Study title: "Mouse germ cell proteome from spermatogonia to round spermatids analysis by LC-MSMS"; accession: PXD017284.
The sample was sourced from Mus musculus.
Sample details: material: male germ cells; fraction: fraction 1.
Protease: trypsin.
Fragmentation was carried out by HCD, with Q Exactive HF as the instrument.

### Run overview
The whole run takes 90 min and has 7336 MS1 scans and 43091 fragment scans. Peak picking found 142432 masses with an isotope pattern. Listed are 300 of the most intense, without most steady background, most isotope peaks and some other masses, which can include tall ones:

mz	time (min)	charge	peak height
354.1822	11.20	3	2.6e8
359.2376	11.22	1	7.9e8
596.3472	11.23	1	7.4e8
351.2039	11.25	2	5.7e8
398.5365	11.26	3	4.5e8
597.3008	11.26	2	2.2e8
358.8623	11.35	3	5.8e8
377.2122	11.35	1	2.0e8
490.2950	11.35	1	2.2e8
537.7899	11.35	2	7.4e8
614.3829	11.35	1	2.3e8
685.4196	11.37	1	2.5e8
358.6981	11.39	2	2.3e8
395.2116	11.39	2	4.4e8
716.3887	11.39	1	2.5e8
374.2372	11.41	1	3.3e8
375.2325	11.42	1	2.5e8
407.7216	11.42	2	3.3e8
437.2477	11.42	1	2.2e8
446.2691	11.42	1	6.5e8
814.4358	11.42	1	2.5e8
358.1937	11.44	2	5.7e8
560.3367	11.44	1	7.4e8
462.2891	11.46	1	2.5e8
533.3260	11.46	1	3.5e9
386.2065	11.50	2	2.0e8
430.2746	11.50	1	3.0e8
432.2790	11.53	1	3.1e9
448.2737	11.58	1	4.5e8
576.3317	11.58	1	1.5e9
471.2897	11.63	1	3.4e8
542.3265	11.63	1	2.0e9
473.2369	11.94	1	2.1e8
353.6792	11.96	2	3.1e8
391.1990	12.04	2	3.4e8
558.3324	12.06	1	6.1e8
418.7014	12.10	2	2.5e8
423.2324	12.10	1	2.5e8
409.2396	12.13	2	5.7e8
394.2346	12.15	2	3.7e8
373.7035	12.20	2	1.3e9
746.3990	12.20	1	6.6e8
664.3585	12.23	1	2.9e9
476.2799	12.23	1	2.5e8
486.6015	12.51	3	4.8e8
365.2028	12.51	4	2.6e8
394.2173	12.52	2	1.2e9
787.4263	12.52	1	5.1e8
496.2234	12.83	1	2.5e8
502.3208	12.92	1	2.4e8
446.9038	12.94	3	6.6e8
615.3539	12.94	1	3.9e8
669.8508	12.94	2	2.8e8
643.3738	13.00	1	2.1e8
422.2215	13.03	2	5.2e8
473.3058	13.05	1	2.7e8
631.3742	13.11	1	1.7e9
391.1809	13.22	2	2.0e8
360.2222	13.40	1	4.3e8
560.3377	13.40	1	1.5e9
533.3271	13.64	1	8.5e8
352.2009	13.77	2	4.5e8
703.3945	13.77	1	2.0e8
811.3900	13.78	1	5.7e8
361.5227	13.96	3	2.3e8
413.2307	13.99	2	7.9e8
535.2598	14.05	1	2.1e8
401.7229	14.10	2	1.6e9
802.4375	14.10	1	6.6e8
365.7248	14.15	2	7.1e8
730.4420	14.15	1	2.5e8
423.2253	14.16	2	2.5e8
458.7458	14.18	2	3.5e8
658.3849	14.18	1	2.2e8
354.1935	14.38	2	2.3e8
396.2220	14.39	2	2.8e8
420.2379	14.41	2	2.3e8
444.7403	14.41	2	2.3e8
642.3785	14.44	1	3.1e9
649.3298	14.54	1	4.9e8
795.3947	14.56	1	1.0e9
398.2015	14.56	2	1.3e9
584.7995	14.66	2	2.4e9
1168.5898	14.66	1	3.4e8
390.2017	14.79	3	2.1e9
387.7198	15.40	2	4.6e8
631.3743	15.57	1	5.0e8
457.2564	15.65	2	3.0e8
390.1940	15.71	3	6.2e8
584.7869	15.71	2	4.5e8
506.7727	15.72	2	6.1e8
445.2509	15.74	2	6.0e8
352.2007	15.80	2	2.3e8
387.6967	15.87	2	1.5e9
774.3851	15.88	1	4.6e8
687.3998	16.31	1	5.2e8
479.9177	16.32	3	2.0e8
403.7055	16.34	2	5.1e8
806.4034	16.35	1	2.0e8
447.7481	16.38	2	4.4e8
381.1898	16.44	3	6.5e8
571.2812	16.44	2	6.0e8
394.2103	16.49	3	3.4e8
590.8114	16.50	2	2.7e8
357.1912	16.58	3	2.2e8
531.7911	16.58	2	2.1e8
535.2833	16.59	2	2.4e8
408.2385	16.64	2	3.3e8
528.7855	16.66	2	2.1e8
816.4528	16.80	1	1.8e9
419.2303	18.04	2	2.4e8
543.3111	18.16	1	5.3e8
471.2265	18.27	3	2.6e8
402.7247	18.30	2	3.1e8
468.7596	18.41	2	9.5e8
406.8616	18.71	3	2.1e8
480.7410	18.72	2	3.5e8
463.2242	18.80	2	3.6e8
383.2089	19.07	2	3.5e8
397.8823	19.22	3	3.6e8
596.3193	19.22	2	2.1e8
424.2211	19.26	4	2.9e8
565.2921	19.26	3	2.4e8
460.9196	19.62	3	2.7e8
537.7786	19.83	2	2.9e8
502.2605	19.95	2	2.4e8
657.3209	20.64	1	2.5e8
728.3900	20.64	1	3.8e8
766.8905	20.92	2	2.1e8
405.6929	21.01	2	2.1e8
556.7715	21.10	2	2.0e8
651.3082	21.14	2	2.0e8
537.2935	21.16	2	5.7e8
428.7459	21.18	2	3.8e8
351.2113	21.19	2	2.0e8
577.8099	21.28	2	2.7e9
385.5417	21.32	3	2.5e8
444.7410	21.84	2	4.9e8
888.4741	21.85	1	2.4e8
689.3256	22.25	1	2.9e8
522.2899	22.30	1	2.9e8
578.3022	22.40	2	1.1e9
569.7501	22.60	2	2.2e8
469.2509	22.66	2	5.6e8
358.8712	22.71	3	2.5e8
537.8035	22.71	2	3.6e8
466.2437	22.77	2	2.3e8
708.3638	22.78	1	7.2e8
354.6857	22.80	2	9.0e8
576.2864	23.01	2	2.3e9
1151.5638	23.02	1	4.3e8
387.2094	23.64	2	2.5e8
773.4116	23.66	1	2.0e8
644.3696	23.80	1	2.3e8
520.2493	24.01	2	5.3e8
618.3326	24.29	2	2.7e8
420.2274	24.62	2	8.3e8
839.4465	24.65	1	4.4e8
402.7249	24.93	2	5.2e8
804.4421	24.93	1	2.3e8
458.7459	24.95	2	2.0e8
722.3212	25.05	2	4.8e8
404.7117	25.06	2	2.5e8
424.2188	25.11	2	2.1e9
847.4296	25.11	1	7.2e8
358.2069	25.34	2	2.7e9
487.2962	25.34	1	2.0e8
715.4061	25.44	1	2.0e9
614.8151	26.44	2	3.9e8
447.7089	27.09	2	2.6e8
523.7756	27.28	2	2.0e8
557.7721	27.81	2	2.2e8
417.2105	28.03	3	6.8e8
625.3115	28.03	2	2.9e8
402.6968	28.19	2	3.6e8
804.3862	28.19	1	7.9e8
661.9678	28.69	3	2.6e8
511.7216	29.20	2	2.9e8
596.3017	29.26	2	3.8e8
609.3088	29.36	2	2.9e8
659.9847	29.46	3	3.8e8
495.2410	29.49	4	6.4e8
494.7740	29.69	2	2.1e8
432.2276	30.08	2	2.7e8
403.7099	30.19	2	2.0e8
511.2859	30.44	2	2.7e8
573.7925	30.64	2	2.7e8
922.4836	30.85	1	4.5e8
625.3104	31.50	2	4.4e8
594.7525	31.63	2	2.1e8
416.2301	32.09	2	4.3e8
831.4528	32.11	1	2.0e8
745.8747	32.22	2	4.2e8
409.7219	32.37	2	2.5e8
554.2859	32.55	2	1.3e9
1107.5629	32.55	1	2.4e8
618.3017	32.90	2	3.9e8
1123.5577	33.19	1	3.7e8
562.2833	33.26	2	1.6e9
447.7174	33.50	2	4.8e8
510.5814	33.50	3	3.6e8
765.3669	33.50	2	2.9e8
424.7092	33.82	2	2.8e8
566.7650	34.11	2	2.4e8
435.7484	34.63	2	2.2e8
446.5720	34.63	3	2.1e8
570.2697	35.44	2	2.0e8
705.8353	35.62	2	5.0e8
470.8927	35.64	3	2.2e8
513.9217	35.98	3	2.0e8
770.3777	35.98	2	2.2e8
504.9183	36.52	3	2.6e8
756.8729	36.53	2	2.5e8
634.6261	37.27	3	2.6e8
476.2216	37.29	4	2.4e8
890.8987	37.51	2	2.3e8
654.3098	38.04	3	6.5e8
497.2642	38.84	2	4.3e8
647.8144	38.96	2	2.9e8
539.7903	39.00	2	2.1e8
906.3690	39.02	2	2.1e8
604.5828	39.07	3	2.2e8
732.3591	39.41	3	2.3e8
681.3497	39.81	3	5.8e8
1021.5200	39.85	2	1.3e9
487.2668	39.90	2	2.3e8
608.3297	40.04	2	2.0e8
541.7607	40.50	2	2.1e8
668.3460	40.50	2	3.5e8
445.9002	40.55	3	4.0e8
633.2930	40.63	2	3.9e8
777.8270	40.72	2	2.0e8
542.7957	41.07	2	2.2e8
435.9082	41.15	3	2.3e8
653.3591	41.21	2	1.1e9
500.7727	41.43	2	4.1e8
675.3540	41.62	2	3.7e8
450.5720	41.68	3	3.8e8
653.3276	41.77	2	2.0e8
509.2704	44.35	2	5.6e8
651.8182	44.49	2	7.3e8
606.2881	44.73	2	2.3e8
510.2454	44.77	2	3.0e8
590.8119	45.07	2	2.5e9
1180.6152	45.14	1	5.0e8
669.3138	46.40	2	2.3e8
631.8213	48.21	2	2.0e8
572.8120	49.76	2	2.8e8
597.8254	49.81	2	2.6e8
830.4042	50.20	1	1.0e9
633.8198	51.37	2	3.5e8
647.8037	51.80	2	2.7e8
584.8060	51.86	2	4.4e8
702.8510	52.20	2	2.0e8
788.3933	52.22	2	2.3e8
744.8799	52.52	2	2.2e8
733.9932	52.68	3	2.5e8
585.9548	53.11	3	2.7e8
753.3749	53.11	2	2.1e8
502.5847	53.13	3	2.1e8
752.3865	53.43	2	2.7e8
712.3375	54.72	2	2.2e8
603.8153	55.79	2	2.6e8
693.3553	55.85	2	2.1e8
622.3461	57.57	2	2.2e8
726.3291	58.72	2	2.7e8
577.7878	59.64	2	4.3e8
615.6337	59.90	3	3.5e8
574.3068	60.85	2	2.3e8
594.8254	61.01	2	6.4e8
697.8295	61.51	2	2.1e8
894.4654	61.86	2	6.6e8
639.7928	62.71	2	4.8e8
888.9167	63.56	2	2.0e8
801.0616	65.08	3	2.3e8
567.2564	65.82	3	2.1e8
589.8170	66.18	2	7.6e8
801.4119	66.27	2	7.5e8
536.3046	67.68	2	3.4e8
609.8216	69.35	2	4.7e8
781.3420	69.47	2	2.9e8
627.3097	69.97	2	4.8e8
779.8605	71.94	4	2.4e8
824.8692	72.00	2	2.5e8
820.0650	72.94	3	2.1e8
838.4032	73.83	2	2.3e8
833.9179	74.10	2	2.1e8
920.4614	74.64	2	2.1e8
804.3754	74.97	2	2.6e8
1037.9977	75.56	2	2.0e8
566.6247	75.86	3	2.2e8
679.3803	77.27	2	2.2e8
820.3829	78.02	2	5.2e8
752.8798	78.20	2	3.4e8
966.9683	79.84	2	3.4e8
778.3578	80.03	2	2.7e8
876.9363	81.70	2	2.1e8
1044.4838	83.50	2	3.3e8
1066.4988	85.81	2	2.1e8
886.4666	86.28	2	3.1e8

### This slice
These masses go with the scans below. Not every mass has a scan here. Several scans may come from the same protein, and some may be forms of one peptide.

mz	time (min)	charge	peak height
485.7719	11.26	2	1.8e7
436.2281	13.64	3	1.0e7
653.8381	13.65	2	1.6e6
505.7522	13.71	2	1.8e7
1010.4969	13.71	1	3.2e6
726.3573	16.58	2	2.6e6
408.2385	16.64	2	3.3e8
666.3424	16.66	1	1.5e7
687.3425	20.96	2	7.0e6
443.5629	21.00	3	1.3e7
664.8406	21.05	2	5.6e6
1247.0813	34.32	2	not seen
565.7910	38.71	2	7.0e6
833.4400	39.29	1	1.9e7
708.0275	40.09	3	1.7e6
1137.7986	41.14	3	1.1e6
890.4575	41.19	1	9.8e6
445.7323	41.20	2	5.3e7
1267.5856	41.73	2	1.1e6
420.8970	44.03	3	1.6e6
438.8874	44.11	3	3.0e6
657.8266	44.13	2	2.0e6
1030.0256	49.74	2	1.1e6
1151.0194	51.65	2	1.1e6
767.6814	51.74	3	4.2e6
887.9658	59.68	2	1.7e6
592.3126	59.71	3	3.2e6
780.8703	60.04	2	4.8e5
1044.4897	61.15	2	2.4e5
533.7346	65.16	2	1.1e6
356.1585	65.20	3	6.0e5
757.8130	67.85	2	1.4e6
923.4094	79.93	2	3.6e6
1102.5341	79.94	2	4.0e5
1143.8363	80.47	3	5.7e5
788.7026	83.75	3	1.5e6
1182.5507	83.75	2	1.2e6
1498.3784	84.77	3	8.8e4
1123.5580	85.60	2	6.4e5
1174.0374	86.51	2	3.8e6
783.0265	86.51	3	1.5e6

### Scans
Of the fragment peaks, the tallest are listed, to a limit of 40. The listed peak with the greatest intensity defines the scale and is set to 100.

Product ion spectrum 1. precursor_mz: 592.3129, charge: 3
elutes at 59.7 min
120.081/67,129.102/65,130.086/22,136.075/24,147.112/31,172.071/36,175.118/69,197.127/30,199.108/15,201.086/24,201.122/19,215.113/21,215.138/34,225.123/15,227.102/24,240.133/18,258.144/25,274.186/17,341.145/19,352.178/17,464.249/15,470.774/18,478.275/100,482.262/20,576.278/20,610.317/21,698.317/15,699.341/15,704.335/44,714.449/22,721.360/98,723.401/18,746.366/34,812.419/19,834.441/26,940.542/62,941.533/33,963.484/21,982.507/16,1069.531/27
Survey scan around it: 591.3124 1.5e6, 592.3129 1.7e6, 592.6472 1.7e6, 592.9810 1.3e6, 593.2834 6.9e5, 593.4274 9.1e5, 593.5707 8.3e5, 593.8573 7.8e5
Peptide candidates:
- ELKEQLAELQN(+0.98)GFVR: 90%
Ion assignments:
- 175.118: y1
- 274.186: y2
- 478.275: y4
- 721.360: y6
- 834.441: y7
- 963.484: y8
- 576.278: y5-NH3
- 704.335: y6-NH3
- 225.123: b2-H2O
- 482.262: b4-H2O
- 610.317: b5-H2O
- 723.401: b6-H2O
- 215.138: a2
- 201.086: int AE
- 240.133: int KE-H2O
- 258.144: int KE
- 120.081: imm F

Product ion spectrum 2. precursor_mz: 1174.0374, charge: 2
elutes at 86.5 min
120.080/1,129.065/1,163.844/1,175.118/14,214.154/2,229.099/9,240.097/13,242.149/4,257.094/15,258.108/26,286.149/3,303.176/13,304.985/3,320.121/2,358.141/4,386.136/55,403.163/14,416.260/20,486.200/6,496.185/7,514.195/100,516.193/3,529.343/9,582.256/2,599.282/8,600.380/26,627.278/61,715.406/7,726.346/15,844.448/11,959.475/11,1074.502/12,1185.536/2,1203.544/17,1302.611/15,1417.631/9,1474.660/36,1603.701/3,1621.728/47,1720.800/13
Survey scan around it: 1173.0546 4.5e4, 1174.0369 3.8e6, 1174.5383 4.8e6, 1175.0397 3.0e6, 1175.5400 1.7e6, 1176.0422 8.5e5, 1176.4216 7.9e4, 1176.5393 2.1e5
Peptide candidates:
- C(+39.99)LEQLVFGDVEDDEDALLQR: 75%
- other: 25%
Ion assignments:
- 175.118: y1
- 303.176: y2
- 416.260: y3
- 529.343: y4
- 600.380: y5
- 715.406: y6
- 844.448: y7
- 959.475: y8
- 1074.502: y9
- 1203.544: y10
- 1302.611: y11
- 1417.631: y12
- 1474.660: y13
- 1621.728: y14
- 1720.800: y15
- 257.094: b2
- 386.136: b3
- 514.195: b4
- 627.278: b5
- 726.346: b6
- 286.149: y2-NH3
- 1185.536: y10-H2O
- 496.185: b4-H2O
- 229.099: a2
- 358.141: a3
- 486.200: a4
- 599.282: a5
- 214.154: int QL-CO
- 240.097: int EQ-H2O
- 242.149: int QL
- 258.108: int EQ
- 320.121: int FGD
- 120.080: imm F

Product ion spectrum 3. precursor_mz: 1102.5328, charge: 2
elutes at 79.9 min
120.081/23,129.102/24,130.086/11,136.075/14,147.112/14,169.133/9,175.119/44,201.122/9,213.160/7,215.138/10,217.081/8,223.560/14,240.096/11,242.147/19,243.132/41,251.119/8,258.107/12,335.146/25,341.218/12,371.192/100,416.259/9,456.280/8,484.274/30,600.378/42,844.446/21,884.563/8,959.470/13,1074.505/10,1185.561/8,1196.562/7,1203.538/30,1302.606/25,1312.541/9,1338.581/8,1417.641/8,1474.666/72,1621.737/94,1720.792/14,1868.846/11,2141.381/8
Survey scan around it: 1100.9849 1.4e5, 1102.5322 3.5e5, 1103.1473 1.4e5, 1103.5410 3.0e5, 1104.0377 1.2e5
Peptide candidates:
- LEQLVFGDVEDDEDALLQR: 99%
Ion assignments:
- 175.119: y1
- 416.259: y3
- 600.378: y5
- 844.446: y7
- 959.470: y8
- 1074.505: y9
- 1203.538: y10
- 1302.606: y11
- 1417.641: y12
- 1474.666: y13
- 1621.737: y14
- 1720.792: y15
- 243.132: b2
- 371.192: b3
- 484.274: b4
- 215.138: a2
- 456.280: a4
- 213.160: int LV
- 240.096: int EQ-H2O
- 242.147: int QL
- 258.107: int EQ
- 341.218: int QLV
- 120.081: imm F

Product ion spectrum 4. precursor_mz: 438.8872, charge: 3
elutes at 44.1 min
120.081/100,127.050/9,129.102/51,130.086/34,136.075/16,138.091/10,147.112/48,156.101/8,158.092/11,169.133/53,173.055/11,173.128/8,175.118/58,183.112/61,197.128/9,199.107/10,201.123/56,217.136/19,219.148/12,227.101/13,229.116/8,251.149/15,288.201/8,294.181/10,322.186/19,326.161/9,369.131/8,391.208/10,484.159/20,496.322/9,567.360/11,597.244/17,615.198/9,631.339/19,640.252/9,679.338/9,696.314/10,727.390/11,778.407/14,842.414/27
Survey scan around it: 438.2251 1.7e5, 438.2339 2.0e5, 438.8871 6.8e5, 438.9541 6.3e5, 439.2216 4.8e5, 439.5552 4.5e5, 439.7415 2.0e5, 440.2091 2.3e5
Peptide candidates:
- EVLMDC(+57.02)AHLVK: 99%
Ion assignments:
- 147.112: y1
- 496.322: y4
- 567.360: y5
- 727.390: y6
- 842.414: y7
- 229.116: b2
- 129.102: y1-H2O
- 130.086: y1-NH3
- 201.123: a2
- 322.186: int AHL
- 369.131: int C(+57.02)AH
- 484.159: int DC(+57.02)AH

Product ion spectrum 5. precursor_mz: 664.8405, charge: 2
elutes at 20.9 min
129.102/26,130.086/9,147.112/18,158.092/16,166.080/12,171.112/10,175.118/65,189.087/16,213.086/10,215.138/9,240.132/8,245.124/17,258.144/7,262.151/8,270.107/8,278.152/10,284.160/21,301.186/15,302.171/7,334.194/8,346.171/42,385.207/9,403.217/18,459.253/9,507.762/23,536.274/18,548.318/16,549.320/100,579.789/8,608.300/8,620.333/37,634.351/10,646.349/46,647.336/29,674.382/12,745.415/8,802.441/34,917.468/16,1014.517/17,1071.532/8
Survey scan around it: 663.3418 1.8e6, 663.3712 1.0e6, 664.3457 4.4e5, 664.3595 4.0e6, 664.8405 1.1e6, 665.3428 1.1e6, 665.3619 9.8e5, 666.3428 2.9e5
Peptide candidates:
- LGSGPDGAEEIKR: 99%
Ion assignments:
- 175.118: y1
- 674.382: y5
- 745.415: y6
- 802.441: y7
- 917.468: y8
- 1014.517: y9
- 507.762: y9^2+
- 1071.532: y10
- 536.274: y10^2+
- 579.789: y11^2+
- 608.300: y12^2+
- 171.112: b2
- 258.144: b3
- 158.092: y1-NH3
- 240.132: b3-H2O
- 270.107: int GPD

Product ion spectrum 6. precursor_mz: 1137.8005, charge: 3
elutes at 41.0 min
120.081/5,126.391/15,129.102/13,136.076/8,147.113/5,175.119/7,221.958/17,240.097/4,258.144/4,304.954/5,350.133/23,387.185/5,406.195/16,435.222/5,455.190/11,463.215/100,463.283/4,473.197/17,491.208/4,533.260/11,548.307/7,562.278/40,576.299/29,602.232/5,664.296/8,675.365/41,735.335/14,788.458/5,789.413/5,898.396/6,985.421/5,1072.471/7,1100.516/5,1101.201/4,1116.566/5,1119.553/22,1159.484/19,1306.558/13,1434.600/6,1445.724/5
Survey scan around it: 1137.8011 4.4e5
Peptide candidates:
- TSGSGTPSGSSADSSTSSSSSSSGAFSSSYAMEQEK via the M+1 peak: 90%
Ion assignments:
- 147.113: y1
- 533.260: y4
- 664.296: y5
- 735.335: y6
- 898.396: y7
- 985.421: y8
- 1072.471: y9
- 1159.484: y10
- 1306.558: y11
- 1434.600: y13
- 491.208: b6
- 129.102: y1-H2O
- 258.144: y2-H2O
- 387.185: y3-NH3
- 473.197: b6-H2O
- 463.215: a6
- 120.081: imm F
- 136.076: imm Y

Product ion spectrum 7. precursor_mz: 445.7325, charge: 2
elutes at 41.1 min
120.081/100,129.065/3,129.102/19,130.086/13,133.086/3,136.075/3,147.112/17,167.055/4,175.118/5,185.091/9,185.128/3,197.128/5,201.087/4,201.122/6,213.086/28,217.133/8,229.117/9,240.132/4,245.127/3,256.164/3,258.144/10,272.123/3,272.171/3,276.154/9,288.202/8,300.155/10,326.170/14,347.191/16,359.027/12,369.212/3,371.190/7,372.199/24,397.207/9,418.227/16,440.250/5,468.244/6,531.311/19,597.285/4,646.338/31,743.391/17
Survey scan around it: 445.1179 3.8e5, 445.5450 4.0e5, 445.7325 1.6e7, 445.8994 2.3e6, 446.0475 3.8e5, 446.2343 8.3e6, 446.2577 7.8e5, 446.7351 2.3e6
Peptide candidates:
- FPDLAAEK: 99%
Ion assignments:
- 147.112: y1
- 276.154: y2
- 347.191: y3
- 418.227: y4
- 531.311: y5
- 646.338: y6
- 743.391: y7
- 372.199: y7^2+
- 245.127: b2
- 129.102: y1-H2O
- 130.086: y1-NH3
- 258.144: y2-H2O
- 217.133: a2
- 185.091: int PD-CO
- 185.128: int LA
- 201.087: int AE
- 201.122: int DL-CO
- 213.086: int PD
- 229.117: int DL
- 256.164: int LAA
- 272.123: int AAE
- 300.155: int DLA
- 326.170: int PDL
- 371.190: int DLAA
- 397.207: int PDLA
- 468.244: int PDLAA
- 597.285: int PDLAAE
- 120.081: imm F

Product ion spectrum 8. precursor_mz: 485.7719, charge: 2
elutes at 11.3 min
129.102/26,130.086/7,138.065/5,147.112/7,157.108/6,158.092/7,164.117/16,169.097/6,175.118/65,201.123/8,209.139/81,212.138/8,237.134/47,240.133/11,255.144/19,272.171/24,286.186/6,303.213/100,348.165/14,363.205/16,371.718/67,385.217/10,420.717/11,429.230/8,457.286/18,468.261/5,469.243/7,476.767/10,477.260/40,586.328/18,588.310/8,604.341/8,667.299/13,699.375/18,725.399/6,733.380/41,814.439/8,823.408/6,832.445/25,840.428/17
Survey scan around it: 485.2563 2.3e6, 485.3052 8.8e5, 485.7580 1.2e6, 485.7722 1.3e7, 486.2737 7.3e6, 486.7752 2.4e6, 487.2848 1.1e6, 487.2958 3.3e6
Peptide candidates:
- IDREGKPR: 99%
Ion assignments:
- 175.118: y1
- 272.171: y2
- 457.286: y4
- 586.328: y5
- 371.718: y6^2+
- 429.230: y7^2+
- 385.217: b3
- 699.375: b6
- 157.108: y1-H2O
- 158.092: y1-NH3
- 255.144: y2-NH3
- 725.399: y6-NH3
- 363.205: y6-NH3^2+
- 840.428: y7-NH3
- 420.717: y7-NH3^2+
- 201.123: a2
- 476.767: precursor-H2O^2+
- 477.260: precursor-NH3^2+

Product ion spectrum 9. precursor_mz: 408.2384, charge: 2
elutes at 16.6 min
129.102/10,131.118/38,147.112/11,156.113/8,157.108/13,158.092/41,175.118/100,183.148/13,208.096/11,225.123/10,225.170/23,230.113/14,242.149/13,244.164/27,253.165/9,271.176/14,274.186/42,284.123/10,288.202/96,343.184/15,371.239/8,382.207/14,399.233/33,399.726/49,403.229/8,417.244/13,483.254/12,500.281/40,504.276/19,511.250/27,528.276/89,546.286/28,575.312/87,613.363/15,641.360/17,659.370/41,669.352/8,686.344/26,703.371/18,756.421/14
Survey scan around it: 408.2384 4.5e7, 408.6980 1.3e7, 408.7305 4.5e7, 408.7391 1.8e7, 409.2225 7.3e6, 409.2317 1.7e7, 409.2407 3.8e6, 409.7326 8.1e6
Peptide candidates: unidentified

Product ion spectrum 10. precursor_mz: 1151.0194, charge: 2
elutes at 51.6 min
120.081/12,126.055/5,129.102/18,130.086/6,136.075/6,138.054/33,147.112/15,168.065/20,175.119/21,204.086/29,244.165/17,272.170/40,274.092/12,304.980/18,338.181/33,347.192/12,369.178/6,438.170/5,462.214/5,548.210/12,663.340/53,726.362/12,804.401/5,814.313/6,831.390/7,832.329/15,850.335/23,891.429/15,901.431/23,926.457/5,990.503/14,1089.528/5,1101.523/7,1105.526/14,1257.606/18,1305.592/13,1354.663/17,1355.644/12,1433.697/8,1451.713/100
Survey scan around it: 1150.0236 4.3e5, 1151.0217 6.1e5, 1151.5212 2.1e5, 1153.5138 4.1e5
Peptide candidates:
- GGSTGGGGGFDPPPAYHEVVDAEK: 90%
Ion assignments:
- 147.112: y1
- 347.192: y3
- 462.214: y4
- 926.457: y8
- 1089.528: y9
- 1257.606: y11
- 1354.663: y12
- 1451.713: y13
- 726.362: y13^2+
- 850.335: b11
- 129.102: y1-H2O
- 130.086: y1-NH3
- 1433.697: y13-H2O
- 832.329: b11-H2O
- 120.081: imm F
- 136.075: imm Y

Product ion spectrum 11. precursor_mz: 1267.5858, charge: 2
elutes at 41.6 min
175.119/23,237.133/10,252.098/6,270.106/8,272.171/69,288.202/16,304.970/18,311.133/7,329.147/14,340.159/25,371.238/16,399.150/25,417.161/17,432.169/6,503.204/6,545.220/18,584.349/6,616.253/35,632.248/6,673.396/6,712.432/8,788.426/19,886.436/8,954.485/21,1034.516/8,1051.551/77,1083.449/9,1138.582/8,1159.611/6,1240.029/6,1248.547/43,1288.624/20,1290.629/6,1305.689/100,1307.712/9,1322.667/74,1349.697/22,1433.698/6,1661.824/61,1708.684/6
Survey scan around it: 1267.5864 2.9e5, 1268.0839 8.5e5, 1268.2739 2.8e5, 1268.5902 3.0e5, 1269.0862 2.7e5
Peptide candidates:
- (+42.01)-ASSEQAEQPNQPSSPPGSENVVPR: 99%
Ion assignments:
- 175.119: y1
- 272.171: y2
- 371.238: y3
- 584.349: y5
- 1051.551: y10
- 1138.582: y11
- 1322.667: y13
- 1661.824: y16
- 417.161: b4
- 545.220: b5
- 616.253: b6
- 1034.516: y10-NH3
- 1433.698: y14-NH3
- 886.436: y17-H2O^2+
- 270.106: b3-H2O
- 399.150: b4-H2O
- 311.133: int EQA-H2O
- 329.147: int EQA
- 340.159: int QPN
- 432.169: int SSEQ

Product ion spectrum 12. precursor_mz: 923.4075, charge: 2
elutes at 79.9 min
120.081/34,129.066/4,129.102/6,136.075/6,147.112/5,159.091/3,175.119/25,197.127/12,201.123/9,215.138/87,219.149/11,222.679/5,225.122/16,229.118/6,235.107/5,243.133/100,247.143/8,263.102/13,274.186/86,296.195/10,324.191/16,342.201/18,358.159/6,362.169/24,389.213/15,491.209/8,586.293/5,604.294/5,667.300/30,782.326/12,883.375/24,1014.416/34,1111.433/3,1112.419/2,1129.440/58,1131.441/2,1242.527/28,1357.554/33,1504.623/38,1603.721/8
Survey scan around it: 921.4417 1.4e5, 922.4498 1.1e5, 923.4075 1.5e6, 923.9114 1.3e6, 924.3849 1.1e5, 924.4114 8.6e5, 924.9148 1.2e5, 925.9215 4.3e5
Peptide candidates:
- ELVFDIDMTDYDDVR: 99%
Ion assignments:
- 175.119: y1
- 274.186: y2
- 389.213: y3
- 667.300: y5
- 782.326: y6
- 883.375: y7
- 1014.416: y8
- 1129.440: y9
- 1242.527: y10
- 1357.554: y11
- 1504.623: y12
- 243.133: b2
- 342.201: b3
- 604.294: b5
- 1111.433: y9-H2O
- 1112.419: y9-NH3
- 225.122: b2-H2O
- 324.191: b3-H2O
- 215.138: a2
- 201.123: int DI-CO
- 219.149: int VF-CO
- 229.118: int DI
- 235.107: int FD-CO
- 247.143: int VF
- 263.102: int FD
- 362.169: int VFD
- 491.209: int FDID
- 120.081: imm F
- 136.075: imm Y

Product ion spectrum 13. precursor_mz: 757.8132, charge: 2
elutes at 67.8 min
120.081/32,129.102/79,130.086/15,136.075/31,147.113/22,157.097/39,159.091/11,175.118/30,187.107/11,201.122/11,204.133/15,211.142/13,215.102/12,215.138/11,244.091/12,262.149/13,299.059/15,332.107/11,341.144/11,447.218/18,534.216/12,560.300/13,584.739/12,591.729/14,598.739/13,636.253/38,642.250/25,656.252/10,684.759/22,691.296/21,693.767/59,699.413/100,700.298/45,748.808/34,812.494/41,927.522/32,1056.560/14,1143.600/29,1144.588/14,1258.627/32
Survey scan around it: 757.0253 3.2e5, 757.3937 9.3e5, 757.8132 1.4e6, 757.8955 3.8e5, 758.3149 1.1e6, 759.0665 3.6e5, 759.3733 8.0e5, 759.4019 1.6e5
Peptide candidates:
- DGQAMLWDLNEGK with a calcium ion in place of two protons (+37.947 Da); the site is not settled: 40%
- other: 60%
Ion assignments:
- 147.113: y1
- 204.133: y2
- 447.218: y4
- 560.300: y5
- 700.298: y12^2+
- 129.102: y1-H2O
- 130.086: y1-NH3
- 187.107: y2-NH3
- 691.296: y12-H2O^2+
- 748.808: precursor-H2O^2+
- 159.091: imm W

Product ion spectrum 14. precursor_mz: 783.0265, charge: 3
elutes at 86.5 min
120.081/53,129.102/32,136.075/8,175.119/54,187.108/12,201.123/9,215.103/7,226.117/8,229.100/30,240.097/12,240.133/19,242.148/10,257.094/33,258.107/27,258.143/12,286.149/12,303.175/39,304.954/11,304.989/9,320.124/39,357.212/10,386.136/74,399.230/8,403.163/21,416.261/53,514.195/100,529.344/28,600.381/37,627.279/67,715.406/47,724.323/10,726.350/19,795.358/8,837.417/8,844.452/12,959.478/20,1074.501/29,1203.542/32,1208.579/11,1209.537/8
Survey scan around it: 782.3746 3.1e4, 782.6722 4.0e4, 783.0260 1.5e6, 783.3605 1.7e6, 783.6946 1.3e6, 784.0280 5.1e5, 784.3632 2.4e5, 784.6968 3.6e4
Relative to scan 3, this peptide measures about 143.01 Da heavier. The peaks in common include that scan's y1, y3, y5, y7, y8, y9 and y10. Shifted by that mass: scan 3's b2 to 386.136 (b3 here), b3 to 514.195 (b4 here), b4 to 627.279 (b5 here).
Peptide candidates:
- C(+39.99)LEQLVFGDVEDDEDALLQR: 75%
- other: 25%
Ion assignments:
- 175.119: y1
- 303.175: y2
- 416.261: y3
- 529.344: y4
- 600.381: y5
- 715.406: y6
- 844.452: y7
- 959.478: y8
- 1074.501: y9
- 1203.542: y10
- 257.094: b2
- 386.136: b3
- 514.195: b4
- 627.279: b5
- 726.350: b6
- 286.149: y2-NH3
- 399.230: y3-NH3
- 229.100: a2
- 187.108: int DV-CO
- 215.103: int DV
- 240.097: int EQ-H2O
- 242.148: int QL
- 258.107: int EQ
- 320.124: int FGD
- 120.081: imm F

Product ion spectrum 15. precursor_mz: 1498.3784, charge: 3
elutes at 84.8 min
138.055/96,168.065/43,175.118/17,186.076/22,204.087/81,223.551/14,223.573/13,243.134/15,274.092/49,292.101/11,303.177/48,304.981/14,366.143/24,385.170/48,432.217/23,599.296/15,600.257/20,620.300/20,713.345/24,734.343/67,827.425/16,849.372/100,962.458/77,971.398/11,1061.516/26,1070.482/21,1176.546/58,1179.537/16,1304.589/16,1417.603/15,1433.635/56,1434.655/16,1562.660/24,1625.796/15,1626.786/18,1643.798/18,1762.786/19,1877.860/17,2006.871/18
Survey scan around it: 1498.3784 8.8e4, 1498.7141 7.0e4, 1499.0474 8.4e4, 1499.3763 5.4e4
Peptide candidates: no peptide assigned

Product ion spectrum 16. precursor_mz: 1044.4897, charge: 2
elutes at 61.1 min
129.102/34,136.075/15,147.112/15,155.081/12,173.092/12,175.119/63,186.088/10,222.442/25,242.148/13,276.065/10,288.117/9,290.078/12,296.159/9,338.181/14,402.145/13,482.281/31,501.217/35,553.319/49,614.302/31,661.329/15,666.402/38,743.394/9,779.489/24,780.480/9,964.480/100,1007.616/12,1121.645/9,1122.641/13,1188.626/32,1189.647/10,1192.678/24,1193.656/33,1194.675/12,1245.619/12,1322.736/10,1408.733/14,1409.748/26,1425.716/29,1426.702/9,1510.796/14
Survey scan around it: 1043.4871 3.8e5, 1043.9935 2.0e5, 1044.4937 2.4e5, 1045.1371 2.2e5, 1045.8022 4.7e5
Peptide candidates:
- TADC(+57.02)ETSEADN(+0.98)ILLAGHLR via the M+1 peak: 65%
- TADC(+57.02)ETSEADNILLAGHLR via the M+2 peak: 20%
Deamidation and a 13C precursor both add about 1 Da.
Ion assignments, assuming the first:
- 175.119: y1
- 482.281: y4
- 553.319: y5
- 666.402: y6
- 779.489: y7
- 1007.616: y9
- 1122.641: y10
- 1193.656: y11
- 1409.748: y13
- 1510.796: y14
- 173.092: b2
- 288.117: b3
- 155.081: b2-H2O
- 242.148: int LAG

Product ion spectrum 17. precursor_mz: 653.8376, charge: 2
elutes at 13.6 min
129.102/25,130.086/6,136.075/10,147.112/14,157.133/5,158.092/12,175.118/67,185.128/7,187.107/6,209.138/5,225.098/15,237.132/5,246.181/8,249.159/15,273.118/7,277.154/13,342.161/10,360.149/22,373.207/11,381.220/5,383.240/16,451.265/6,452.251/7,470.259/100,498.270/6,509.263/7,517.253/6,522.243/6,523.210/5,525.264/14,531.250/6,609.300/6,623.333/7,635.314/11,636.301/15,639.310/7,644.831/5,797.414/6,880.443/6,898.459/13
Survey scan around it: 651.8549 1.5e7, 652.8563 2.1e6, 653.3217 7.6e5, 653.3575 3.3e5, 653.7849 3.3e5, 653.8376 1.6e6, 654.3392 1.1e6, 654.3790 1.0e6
Peptide candidates:
- LASHTAVEN(+0.98)HVK: 98%
Ion assignments:
- 147.112: y1
- 246.181: y2
- 383.240: y3
- 498.270: y4
- 797.414: y7
- 898.459: y8
- 185.128: b2
- 531.250: b10^2+
- 129.102: y1-H2O
- 130.086: y1-NH3
- 609.300: y5-H2O
- 880.443: y8-H2O
- 509.263: y9-H2O^2+
- 522.243: b10-H2O^2+
- 157.133: a2
- 644.831: precursor-H2O^2+

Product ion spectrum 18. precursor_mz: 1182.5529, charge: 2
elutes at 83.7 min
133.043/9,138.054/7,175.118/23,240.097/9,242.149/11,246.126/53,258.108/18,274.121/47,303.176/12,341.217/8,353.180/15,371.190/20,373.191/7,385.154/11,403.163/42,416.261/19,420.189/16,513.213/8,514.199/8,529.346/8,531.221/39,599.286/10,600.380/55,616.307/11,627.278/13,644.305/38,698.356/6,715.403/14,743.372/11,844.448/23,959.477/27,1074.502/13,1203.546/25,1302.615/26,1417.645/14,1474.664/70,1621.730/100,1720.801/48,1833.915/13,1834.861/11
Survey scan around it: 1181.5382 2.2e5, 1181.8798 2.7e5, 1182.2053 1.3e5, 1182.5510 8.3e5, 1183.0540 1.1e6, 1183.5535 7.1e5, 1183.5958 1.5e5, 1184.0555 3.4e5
Compared with scan 3, this peptide measures about 160.04 Da heavier. Recurring here: that scan's y8, y9, y10, y11, y12, y13, y14 and y15. Moved by the same mass: scan 3's b2 to 403.163 (b3 here), b3 to 531.221 (b4 here), b4 to 644.305 (b5 here).
Peptide candidates:
- C(+57.02)LEQLVFGDVEDDEDALLQR: 99%
Ion assignments:
- 175.118: y1
- 303.176: y2
- 416.261: y3
- 529.346: y4
- 600.380: y5
- 715.403: y6
- 844.448: y7
- 959.477: y8
- 1074.502: y9
- 1203.546: y10
- 1302.615: y11
- 1417.645: y12
- 1474.664: y13
- 1621.730: y14
- 1720.801: y15
- 274.121: b2
- 403.163: b3
- 531.221: b4
- 644.305: b5
- 743.372: b6
- 385.154: b3-H2O
- 513.213: b4-H2O
- 514.199: b4-NH3
- 627.278: b5-NH3
- 133.043: a1
- 246.126: a2
- 616.307: a5
- 240.097: int EQ-H2O
- 242.149: int QL
- 258.108: int EQ
- 341.217: int QLV
- 353.180: int LEQ-H2O
- 371.190: int LEQ

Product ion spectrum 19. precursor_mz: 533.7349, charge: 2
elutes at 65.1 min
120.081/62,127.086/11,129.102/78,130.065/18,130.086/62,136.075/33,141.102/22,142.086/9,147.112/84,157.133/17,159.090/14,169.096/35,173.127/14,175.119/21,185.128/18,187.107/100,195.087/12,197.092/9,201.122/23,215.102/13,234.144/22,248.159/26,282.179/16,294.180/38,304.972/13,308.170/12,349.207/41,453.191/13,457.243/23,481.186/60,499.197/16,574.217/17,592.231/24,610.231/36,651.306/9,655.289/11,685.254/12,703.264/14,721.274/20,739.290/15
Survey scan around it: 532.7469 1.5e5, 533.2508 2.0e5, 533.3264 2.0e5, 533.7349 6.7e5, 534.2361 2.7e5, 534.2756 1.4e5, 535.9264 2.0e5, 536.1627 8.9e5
Peptide candidates:
- DVIEEYFK + an aluminium ion in place of three protons (+23.958 Da) (site open): 90%
Ion assignments:
- 147.112: y1
- 294.180: y2
- 457.243: y3
- 739.290: y5
- 215.102: b2
- 481.186: b4
- 610.231: b5
- 129.102: y1-H2O
- 130.086: y1-NH3
- 721.274: y5-H2O
- 197.092: b2-H2O
- 187.107: a2
- 453.191: a4
- 120.081: imm F
- 136.075: imm Y

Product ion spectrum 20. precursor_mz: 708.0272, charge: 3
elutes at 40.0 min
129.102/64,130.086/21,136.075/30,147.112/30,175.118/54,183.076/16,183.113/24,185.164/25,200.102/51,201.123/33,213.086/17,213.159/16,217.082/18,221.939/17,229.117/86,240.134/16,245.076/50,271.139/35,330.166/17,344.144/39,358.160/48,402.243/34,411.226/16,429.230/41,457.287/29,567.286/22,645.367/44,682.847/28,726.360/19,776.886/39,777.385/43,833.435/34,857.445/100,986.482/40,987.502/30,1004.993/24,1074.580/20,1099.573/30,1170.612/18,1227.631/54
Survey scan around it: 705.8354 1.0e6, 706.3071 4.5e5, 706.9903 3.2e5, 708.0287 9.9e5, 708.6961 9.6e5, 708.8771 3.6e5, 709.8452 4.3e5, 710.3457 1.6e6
Peptide candidates:
- LN(+0.98)EVITSHGAIEPDKDNIR: 99%
Ion assignments:
- 175.118: y1
- 402.243: y3
- 645.367: y5
- 857.445: y7
- 429.230: y7^2+
- 986.482: y8
- 1099.573: y9
- 1170.612: y10
- 1227.631: y11
- 682.847: y12^2+
- 726.360: y13^2+
- 776.886: y14^2+
- 833.435: y15^2+
- 1004.993: y18^2+
- 229.117: b2
- 358.160: b3
- 201.123: a2
- 330.166: a3
- 185.164: int VI-CO
- 213.086: int PD
- 213.159: int VI
- 217.082: int N(+0.98)E-CO
- 245.076: int N(+0.98)E
- 344.144: int N(+0.98)EV
- 411.226: int AIEP
- 777.385: y14^2+ M+1

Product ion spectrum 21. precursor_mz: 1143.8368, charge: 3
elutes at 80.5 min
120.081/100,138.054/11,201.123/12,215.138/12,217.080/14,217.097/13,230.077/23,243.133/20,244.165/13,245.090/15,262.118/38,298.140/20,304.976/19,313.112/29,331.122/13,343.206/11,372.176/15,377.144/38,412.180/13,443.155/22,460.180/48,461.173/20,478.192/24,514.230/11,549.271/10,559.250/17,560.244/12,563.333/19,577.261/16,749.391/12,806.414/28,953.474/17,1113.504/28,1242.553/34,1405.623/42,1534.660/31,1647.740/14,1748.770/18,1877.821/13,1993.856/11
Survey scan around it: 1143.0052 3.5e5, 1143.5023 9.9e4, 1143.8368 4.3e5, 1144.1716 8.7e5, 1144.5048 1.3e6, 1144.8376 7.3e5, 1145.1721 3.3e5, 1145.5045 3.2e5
Peptide candidates:
- FNDTVIEEFDLNDETLEYEC(+57.02)FGGEYRPK: 99%
Ion assignments:
- 244.165: y2
- 563.333: y4
- 749.391: y6
- 806.414: y7
- 953.474: y8
- 1113.504: y9
- 1242.553: y10
- 1405.623: y11
- 1534.660: y12
- 1647.740: y13
- 1748.770: y14
- 1877.821: y15
- 262.118: b2
- 377.144: b3
- 478.192: b4
- 577.261: b5
- 245.090: b2-NH3
- 460.180: b4-H2O
- 559.250: b5-H2O
- 201.123: int TV
- 215.138: int TL
- 217.080: int DT
- 230.077: int ND
- 243.133: int IE
- 313.112: int NDT-H2O
- 331.122: int NDT
- 372.176: int IEE
- 120.081: imm F

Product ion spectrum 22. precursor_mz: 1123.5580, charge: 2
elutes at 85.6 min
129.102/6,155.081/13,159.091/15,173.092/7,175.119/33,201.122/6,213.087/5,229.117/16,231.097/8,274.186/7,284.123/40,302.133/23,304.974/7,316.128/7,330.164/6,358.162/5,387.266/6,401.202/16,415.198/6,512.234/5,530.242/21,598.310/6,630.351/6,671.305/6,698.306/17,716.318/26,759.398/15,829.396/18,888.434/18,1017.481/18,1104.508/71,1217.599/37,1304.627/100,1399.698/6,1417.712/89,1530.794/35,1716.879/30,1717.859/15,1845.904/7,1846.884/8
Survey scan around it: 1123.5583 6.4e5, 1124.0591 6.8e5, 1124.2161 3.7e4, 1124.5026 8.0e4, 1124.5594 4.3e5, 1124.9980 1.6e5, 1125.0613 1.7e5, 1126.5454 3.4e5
Peptide candidates:
- ATEVEWILSLSEEENELVR: 99%
Ion assignments:
- 175.119: y1
- 274.186: y2
- 387.266: y3
- 630.351: y5
- 759.398: y6
- 888.434: y7
- 1017.481: y8
- 1104.508: y9
- 1217.599: y10
- 1304.627: y11
- 1417.712: y12
- 1530.794: y13
- 1716.879: y14
- 1845.904: y15
- 173.092: b2
- 302.133: b3
- 401.202: b4
- 530.242: b5
- 716.318: b6
- 829.396: b7
- 1399.698: y12-H2O
- 155.081: b2-H2O
- 284.123: b3-H2O
- 512.234: b5-H2O
- 698.306: b6-H2O
- 201.122: int LS
- 213.087: int TE-H2O
- 229.117: int EV
- 231.097: int TE
- 316.128: int EW
- 330.164: int TEV
- 358.162: int EVE
- 415.198: int VEW
- 159.091: imm W

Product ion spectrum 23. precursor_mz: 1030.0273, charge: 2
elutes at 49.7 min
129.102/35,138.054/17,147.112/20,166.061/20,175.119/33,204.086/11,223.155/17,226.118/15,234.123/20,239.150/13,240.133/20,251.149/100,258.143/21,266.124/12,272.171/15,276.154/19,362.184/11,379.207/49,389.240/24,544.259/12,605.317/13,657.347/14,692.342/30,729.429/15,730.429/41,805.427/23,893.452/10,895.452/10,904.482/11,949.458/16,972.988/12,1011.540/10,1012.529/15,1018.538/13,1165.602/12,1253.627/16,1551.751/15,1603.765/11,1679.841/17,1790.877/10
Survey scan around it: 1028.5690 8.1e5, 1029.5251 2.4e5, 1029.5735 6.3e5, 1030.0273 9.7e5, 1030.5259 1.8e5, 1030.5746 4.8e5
Peptide candidates: no confident match

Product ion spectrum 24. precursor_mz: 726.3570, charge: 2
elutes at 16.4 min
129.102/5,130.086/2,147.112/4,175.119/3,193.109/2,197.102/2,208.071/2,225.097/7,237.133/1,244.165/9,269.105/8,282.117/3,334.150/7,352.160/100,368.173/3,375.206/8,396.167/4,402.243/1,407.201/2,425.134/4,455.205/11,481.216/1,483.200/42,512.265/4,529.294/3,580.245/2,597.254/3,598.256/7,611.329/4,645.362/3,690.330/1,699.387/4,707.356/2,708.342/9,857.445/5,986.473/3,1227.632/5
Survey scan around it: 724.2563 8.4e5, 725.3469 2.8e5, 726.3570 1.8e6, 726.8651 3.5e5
Compared with scan 20, this peptide measures about 670.36 Da lighter. Shared peaks include scan 20's y1, y3, y5, y7, y8 and y11.
Peptide candidates:
- SHGAIEPDKDNIR: 75%
- other: 25%
Ion assignments:
- 175.119: y1
- 402.243: y3
- 645.362: y5
- 857.445: y7
- 986.473: y8
- 1227.632: y11
- 225.097: b2
- 282.117: b3
- 197.102: a2

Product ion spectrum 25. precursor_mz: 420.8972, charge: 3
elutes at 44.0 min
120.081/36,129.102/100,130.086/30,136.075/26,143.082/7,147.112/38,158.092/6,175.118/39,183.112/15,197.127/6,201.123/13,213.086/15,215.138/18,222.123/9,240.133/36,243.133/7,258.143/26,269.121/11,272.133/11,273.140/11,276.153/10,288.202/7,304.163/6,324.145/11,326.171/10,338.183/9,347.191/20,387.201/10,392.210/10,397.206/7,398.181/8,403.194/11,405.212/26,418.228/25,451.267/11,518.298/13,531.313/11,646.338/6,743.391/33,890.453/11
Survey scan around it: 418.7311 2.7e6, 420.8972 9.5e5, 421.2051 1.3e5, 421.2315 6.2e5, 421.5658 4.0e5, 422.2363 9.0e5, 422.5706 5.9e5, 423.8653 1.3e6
Compared with scan 7, the neutral mass is about 370.22 Da heavier. Shared peaks include that scan's y1, y2, y3, y4, y5, y6 and y7.
Peptide candidates:
- LEKFPDLAAEK: 99%
Ion assignments:
- 147.112: y1
- 276.153: y2
- 347.191: y3
- 418.228: y4
- 531.313: y5
- 646.338: y6
- 743.391: y7
- 890.453: y8
- 243.133: b2
- 518.298: b4
- 129.102: y1-H2O
- 130.086: y1-NH3
- 258.143: y2-H2O
- 215.138: a2
- 326.171: int PDL
- 387.201: int EKF-H2O
- 397.206: int PDLA
- 405.212: int EKF
- 120.081: imm F

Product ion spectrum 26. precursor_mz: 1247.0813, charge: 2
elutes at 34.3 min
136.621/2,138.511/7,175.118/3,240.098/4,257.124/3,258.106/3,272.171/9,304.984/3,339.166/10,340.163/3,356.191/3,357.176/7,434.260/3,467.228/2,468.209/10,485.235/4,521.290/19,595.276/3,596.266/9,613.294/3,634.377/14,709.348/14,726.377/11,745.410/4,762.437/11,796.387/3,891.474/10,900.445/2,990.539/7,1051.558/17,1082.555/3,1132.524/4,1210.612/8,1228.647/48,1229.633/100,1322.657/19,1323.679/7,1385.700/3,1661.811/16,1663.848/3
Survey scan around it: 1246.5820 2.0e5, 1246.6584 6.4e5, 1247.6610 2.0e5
Peptide candidates:
- ASSEQAEQPNQPSSPPGSENVVPR via the M+1 peak: 60%
- other: 40%
Ion assignments:
- 175.118: y1
- 272.171: y2
- 1051.558: y10
- 1322.657: y13
- 1661.811: y16

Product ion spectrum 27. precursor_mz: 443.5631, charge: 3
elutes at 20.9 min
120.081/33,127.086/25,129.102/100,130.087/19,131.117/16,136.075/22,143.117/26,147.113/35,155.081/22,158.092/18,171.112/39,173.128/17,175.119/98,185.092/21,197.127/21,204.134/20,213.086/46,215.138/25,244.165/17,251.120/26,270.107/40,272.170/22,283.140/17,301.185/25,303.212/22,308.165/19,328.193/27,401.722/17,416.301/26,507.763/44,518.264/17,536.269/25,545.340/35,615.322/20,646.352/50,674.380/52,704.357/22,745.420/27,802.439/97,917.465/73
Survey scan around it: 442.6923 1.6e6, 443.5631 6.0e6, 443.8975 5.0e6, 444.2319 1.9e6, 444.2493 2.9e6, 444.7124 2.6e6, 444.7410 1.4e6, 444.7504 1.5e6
The same neutral mass as scan 5, at another charge and at about the same time. Shared peaks include that scan's b2, y1, y5, y6, y7, y8, y9^2+ and y10^2+.
Peptide candidates:
- LGSGPDGAEEIKR: 99%
Ion assignments:
- 175.119: y1
- 303.212: y2
- 416.301: y3
- 545.340: y4
- 674.380: y5
- 745.420: y6
- 802.439: y7
- 401.722: y7^2+
- 917.465: y8
- 507.763: y9^2+
- 536.269: y10^2+
- 171.112: b2
- 158.092: y1-NH3
- 143.117: a2
- 127.086: int GP-CO
- 155.081: int GP
- 185.092: int PD-CO
- 213.086: int PD
- 270.107: int GPD

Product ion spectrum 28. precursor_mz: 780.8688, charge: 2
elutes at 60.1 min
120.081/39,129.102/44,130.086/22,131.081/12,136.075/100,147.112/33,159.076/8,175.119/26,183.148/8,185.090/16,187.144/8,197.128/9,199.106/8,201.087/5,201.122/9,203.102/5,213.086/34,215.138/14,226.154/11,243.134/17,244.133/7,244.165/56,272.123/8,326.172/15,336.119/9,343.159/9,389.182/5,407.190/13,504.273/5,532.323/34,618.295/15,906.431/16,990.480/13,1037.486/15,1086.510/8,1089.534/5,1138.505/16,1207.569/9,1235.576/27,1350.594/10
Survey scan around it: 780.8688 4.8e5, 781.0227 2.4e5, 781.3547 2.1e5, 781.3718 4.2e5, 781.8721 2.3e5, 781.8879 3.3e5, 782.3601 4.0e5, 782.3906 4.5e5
Peptide candidates:
- IPDPTMC(+57.02)LEVTER: 99%
Ion assignments:
- 175.119: y1
- 504.273: y4
- 906.431: y7
- 1037.486: y8
- 1138.505: y9
- 1235.576: y10
- 618.295: y10^2+
- 1350.594: y11
- 326.172: b3
- 183.148: a2

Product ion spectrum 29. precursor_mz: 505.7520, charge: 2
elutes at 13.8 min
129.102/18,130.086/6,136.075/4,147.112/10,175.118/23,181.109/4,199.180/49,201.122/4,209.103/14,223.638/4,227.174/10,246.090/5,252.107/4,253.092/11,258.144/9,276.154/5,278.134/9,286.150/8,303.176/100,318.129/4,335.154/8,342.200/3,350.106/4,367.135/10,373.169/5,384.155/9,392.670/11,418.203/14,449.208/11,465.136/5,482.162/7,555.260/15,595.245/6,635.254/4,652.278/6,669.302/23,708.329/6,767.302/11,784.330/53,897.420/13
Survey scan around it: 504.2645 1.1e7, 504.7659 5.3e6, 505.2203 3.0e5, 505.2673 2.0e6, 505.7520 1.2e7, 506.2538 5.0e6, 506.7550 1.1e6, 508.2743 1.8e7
Peptide candidates:
- LLDNHDQR: 99%
Ion assignments:
- 175.118: y1
- 303.176: y2
- 418.203: y3
- 555.260: y4
- 278.134: y4^2+
- 669.302: y5
- 335.154: y5^2+
- 784.330: y6
- 392.670: y6^2+
- 897.420: y7
- 449.208: y7^2+
- 227.174: b2
- 342.200: b3
- 708.329: b6
- 286.150: y2-NH3
- 652.278: y5-NH3
- 767.302: y6-NH3
- 384.155: y6-NH3^2+
- 199.180: a2
- 252.107: int NH
- 253.092: int HD
- 367.135: int DNH
- 482.162: int DNHD

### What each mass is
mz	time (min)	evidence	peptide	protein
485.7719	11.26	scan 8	IDREGKPR	Rps12
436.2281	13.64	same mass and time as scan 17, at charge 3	LASHTAVEN(+0.98)HVK	Rpia
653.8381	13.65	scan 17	LASHTAVEN(+0.98)HVK	Rpia
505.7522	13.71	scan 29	LLDNHDQR	Gtf2e2
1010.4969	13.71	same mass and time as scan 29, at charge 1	LLDNHDQR	Gtf2e2
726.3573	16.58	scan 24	SHGAIEPDKDNIR (uncertain)	Nmt2, if the peptide is right
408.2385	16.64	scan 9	unknown	-
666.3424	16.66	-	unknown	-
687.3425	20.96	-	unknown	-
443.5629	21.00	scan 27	LGSGPDGAEEIKR	Rps6ka1
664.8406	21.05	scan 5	LGSGPDGAEEIKR	Rps6ka1
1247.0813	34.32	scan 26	ASSEQAEQPNQPSSPPGSENVVPR via the M+1 peak (uncertain)	Pex14, if the peptide is right
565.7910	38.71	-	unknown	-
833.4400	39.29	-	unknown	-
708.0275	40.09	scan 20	LN(+0.98)EVITSHGAIEPDKDNIR	Nmt2
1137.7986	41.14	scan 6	TSGSGTPSGSSADSSTSSSSSSSGAFSSSYAMEQEK via the M+1 peak	Usp24
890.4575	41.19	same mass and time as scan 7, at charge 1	FPDLAAEK	Ccdc25
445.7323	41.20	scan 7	FPDLAAEK	Ccdc25
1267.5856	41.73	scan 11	(+42.01)-ASSEQAEQPNQPSSPPGSENVVPR	Pex14
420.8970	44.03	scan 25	LEKFPDLAAEK	Ccdc25
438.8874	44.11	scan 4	EVLMDC(+57.02)AHLVK	Ccdc25
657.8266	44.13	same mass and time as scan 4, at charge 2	EVLMDC(+57.02)AHLVK	Ccdc25
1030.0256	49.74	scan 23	unknown	-
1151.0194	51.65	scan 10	GGSTGGGGGFDPPPAYHEVVDAEK	Usp24
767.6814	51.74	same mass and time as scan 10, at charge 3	GGSTGGGGGFDPPPAYHEVVDAEK	Usp24
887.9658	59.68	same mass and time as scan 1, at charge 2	ELKEQLAELQN(+0.98)GFVR	Golga2
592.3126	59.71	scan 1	ELKEQLAELQN(+0.98)GFVR	Golga2
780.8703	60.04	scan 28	IPDPTMC(+57.02)LEVTER	Zfyve26
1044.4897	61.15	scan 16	TADC(+57.02)ETSEADN(+0.98)ILLAGHLR via the M+1 peak (uncertain)	Usp24
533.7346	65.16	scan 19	DVIEEYFK with an aluminium ion in place of three protons (+23.958 Da) (unlocalised)	Rps12
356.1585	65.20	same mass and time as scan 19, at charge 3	DVIEEYFK and an aluminium ion in place of three protons (+23.958 Da), position not fixed by the fragments	Rps12
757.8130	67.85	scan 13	DGQAMLWDLNEGK + a calcium ion in place of two protons (+37.947 Da) (site open) (only a guess)	Rack1, if the peptide is right
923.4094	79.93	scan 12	ELVFDIDMTDYDDVR	Prim1
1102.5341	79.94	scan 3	LEQLVFGDVEDDEDALLQR	Utp18
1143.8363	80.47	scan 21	FNDTVIEEFDLNDETLEYEC(+57.02)FGGEYRPK	Usp24
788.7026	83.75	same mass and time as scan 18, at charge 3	C(+57.02)LEQLVFGDVEDDEDALLQR	Utp18
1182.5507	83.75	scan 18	C(+57.02)LEQLVFGDVEDDEDALLQR	Utp18
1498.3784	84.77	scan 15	unknown	-
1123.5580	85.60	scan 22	ATEVEWILSLSEEENELVR	Zfyve26
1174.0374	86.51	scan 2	C(+39.99)LEQLVFGDVEDDEDALLQR (uncertain)	Utp18, if the peptide is right
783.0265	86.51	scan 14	C(+39.99)LEQLVFGDVEDDEDALLQR (uncertain)	Utp18, if the peptide is right

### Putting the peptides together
- Scans 3 and 18: 2 peptides of U3 small nucleolar RNA-associated protein 18 homolog (Utp18, Q5SSI6). These scans cover residues 84-103 of its 552 residues. Scans 2 and 14 may belong here too.
- Scans 4, 7 and 25: 3 peptides of Coiled-coil domain-containing protein 25 (Ccdc25, Q78PG9). These scans cover residues 66-76 and 138-148 of its 208 residues.
- Scans 6, 10, 16 and 21: 4 peptides of Ubiquitin carboxyl-terminal hydrolase 24 (Usp24, B1AY13). These scans cover residues 83-106, 1031-1066, 1550-1568 and 1986-2013 of its 2617 residues.
- Scans 8 and 19: 2 peptides of Small ribosomal subunit protein eS12 (Rps12, P63323). These scans cover residues 94-101 and 122-129 of its 132 residues.
- Scans 22 and 28: 2 peptides of Zinc finger FYVE domain-containing protein 26 (Zfyve26, Q5DU37). These scans cover residues 1594-1606 and 1895-1913 of its 2529 residues.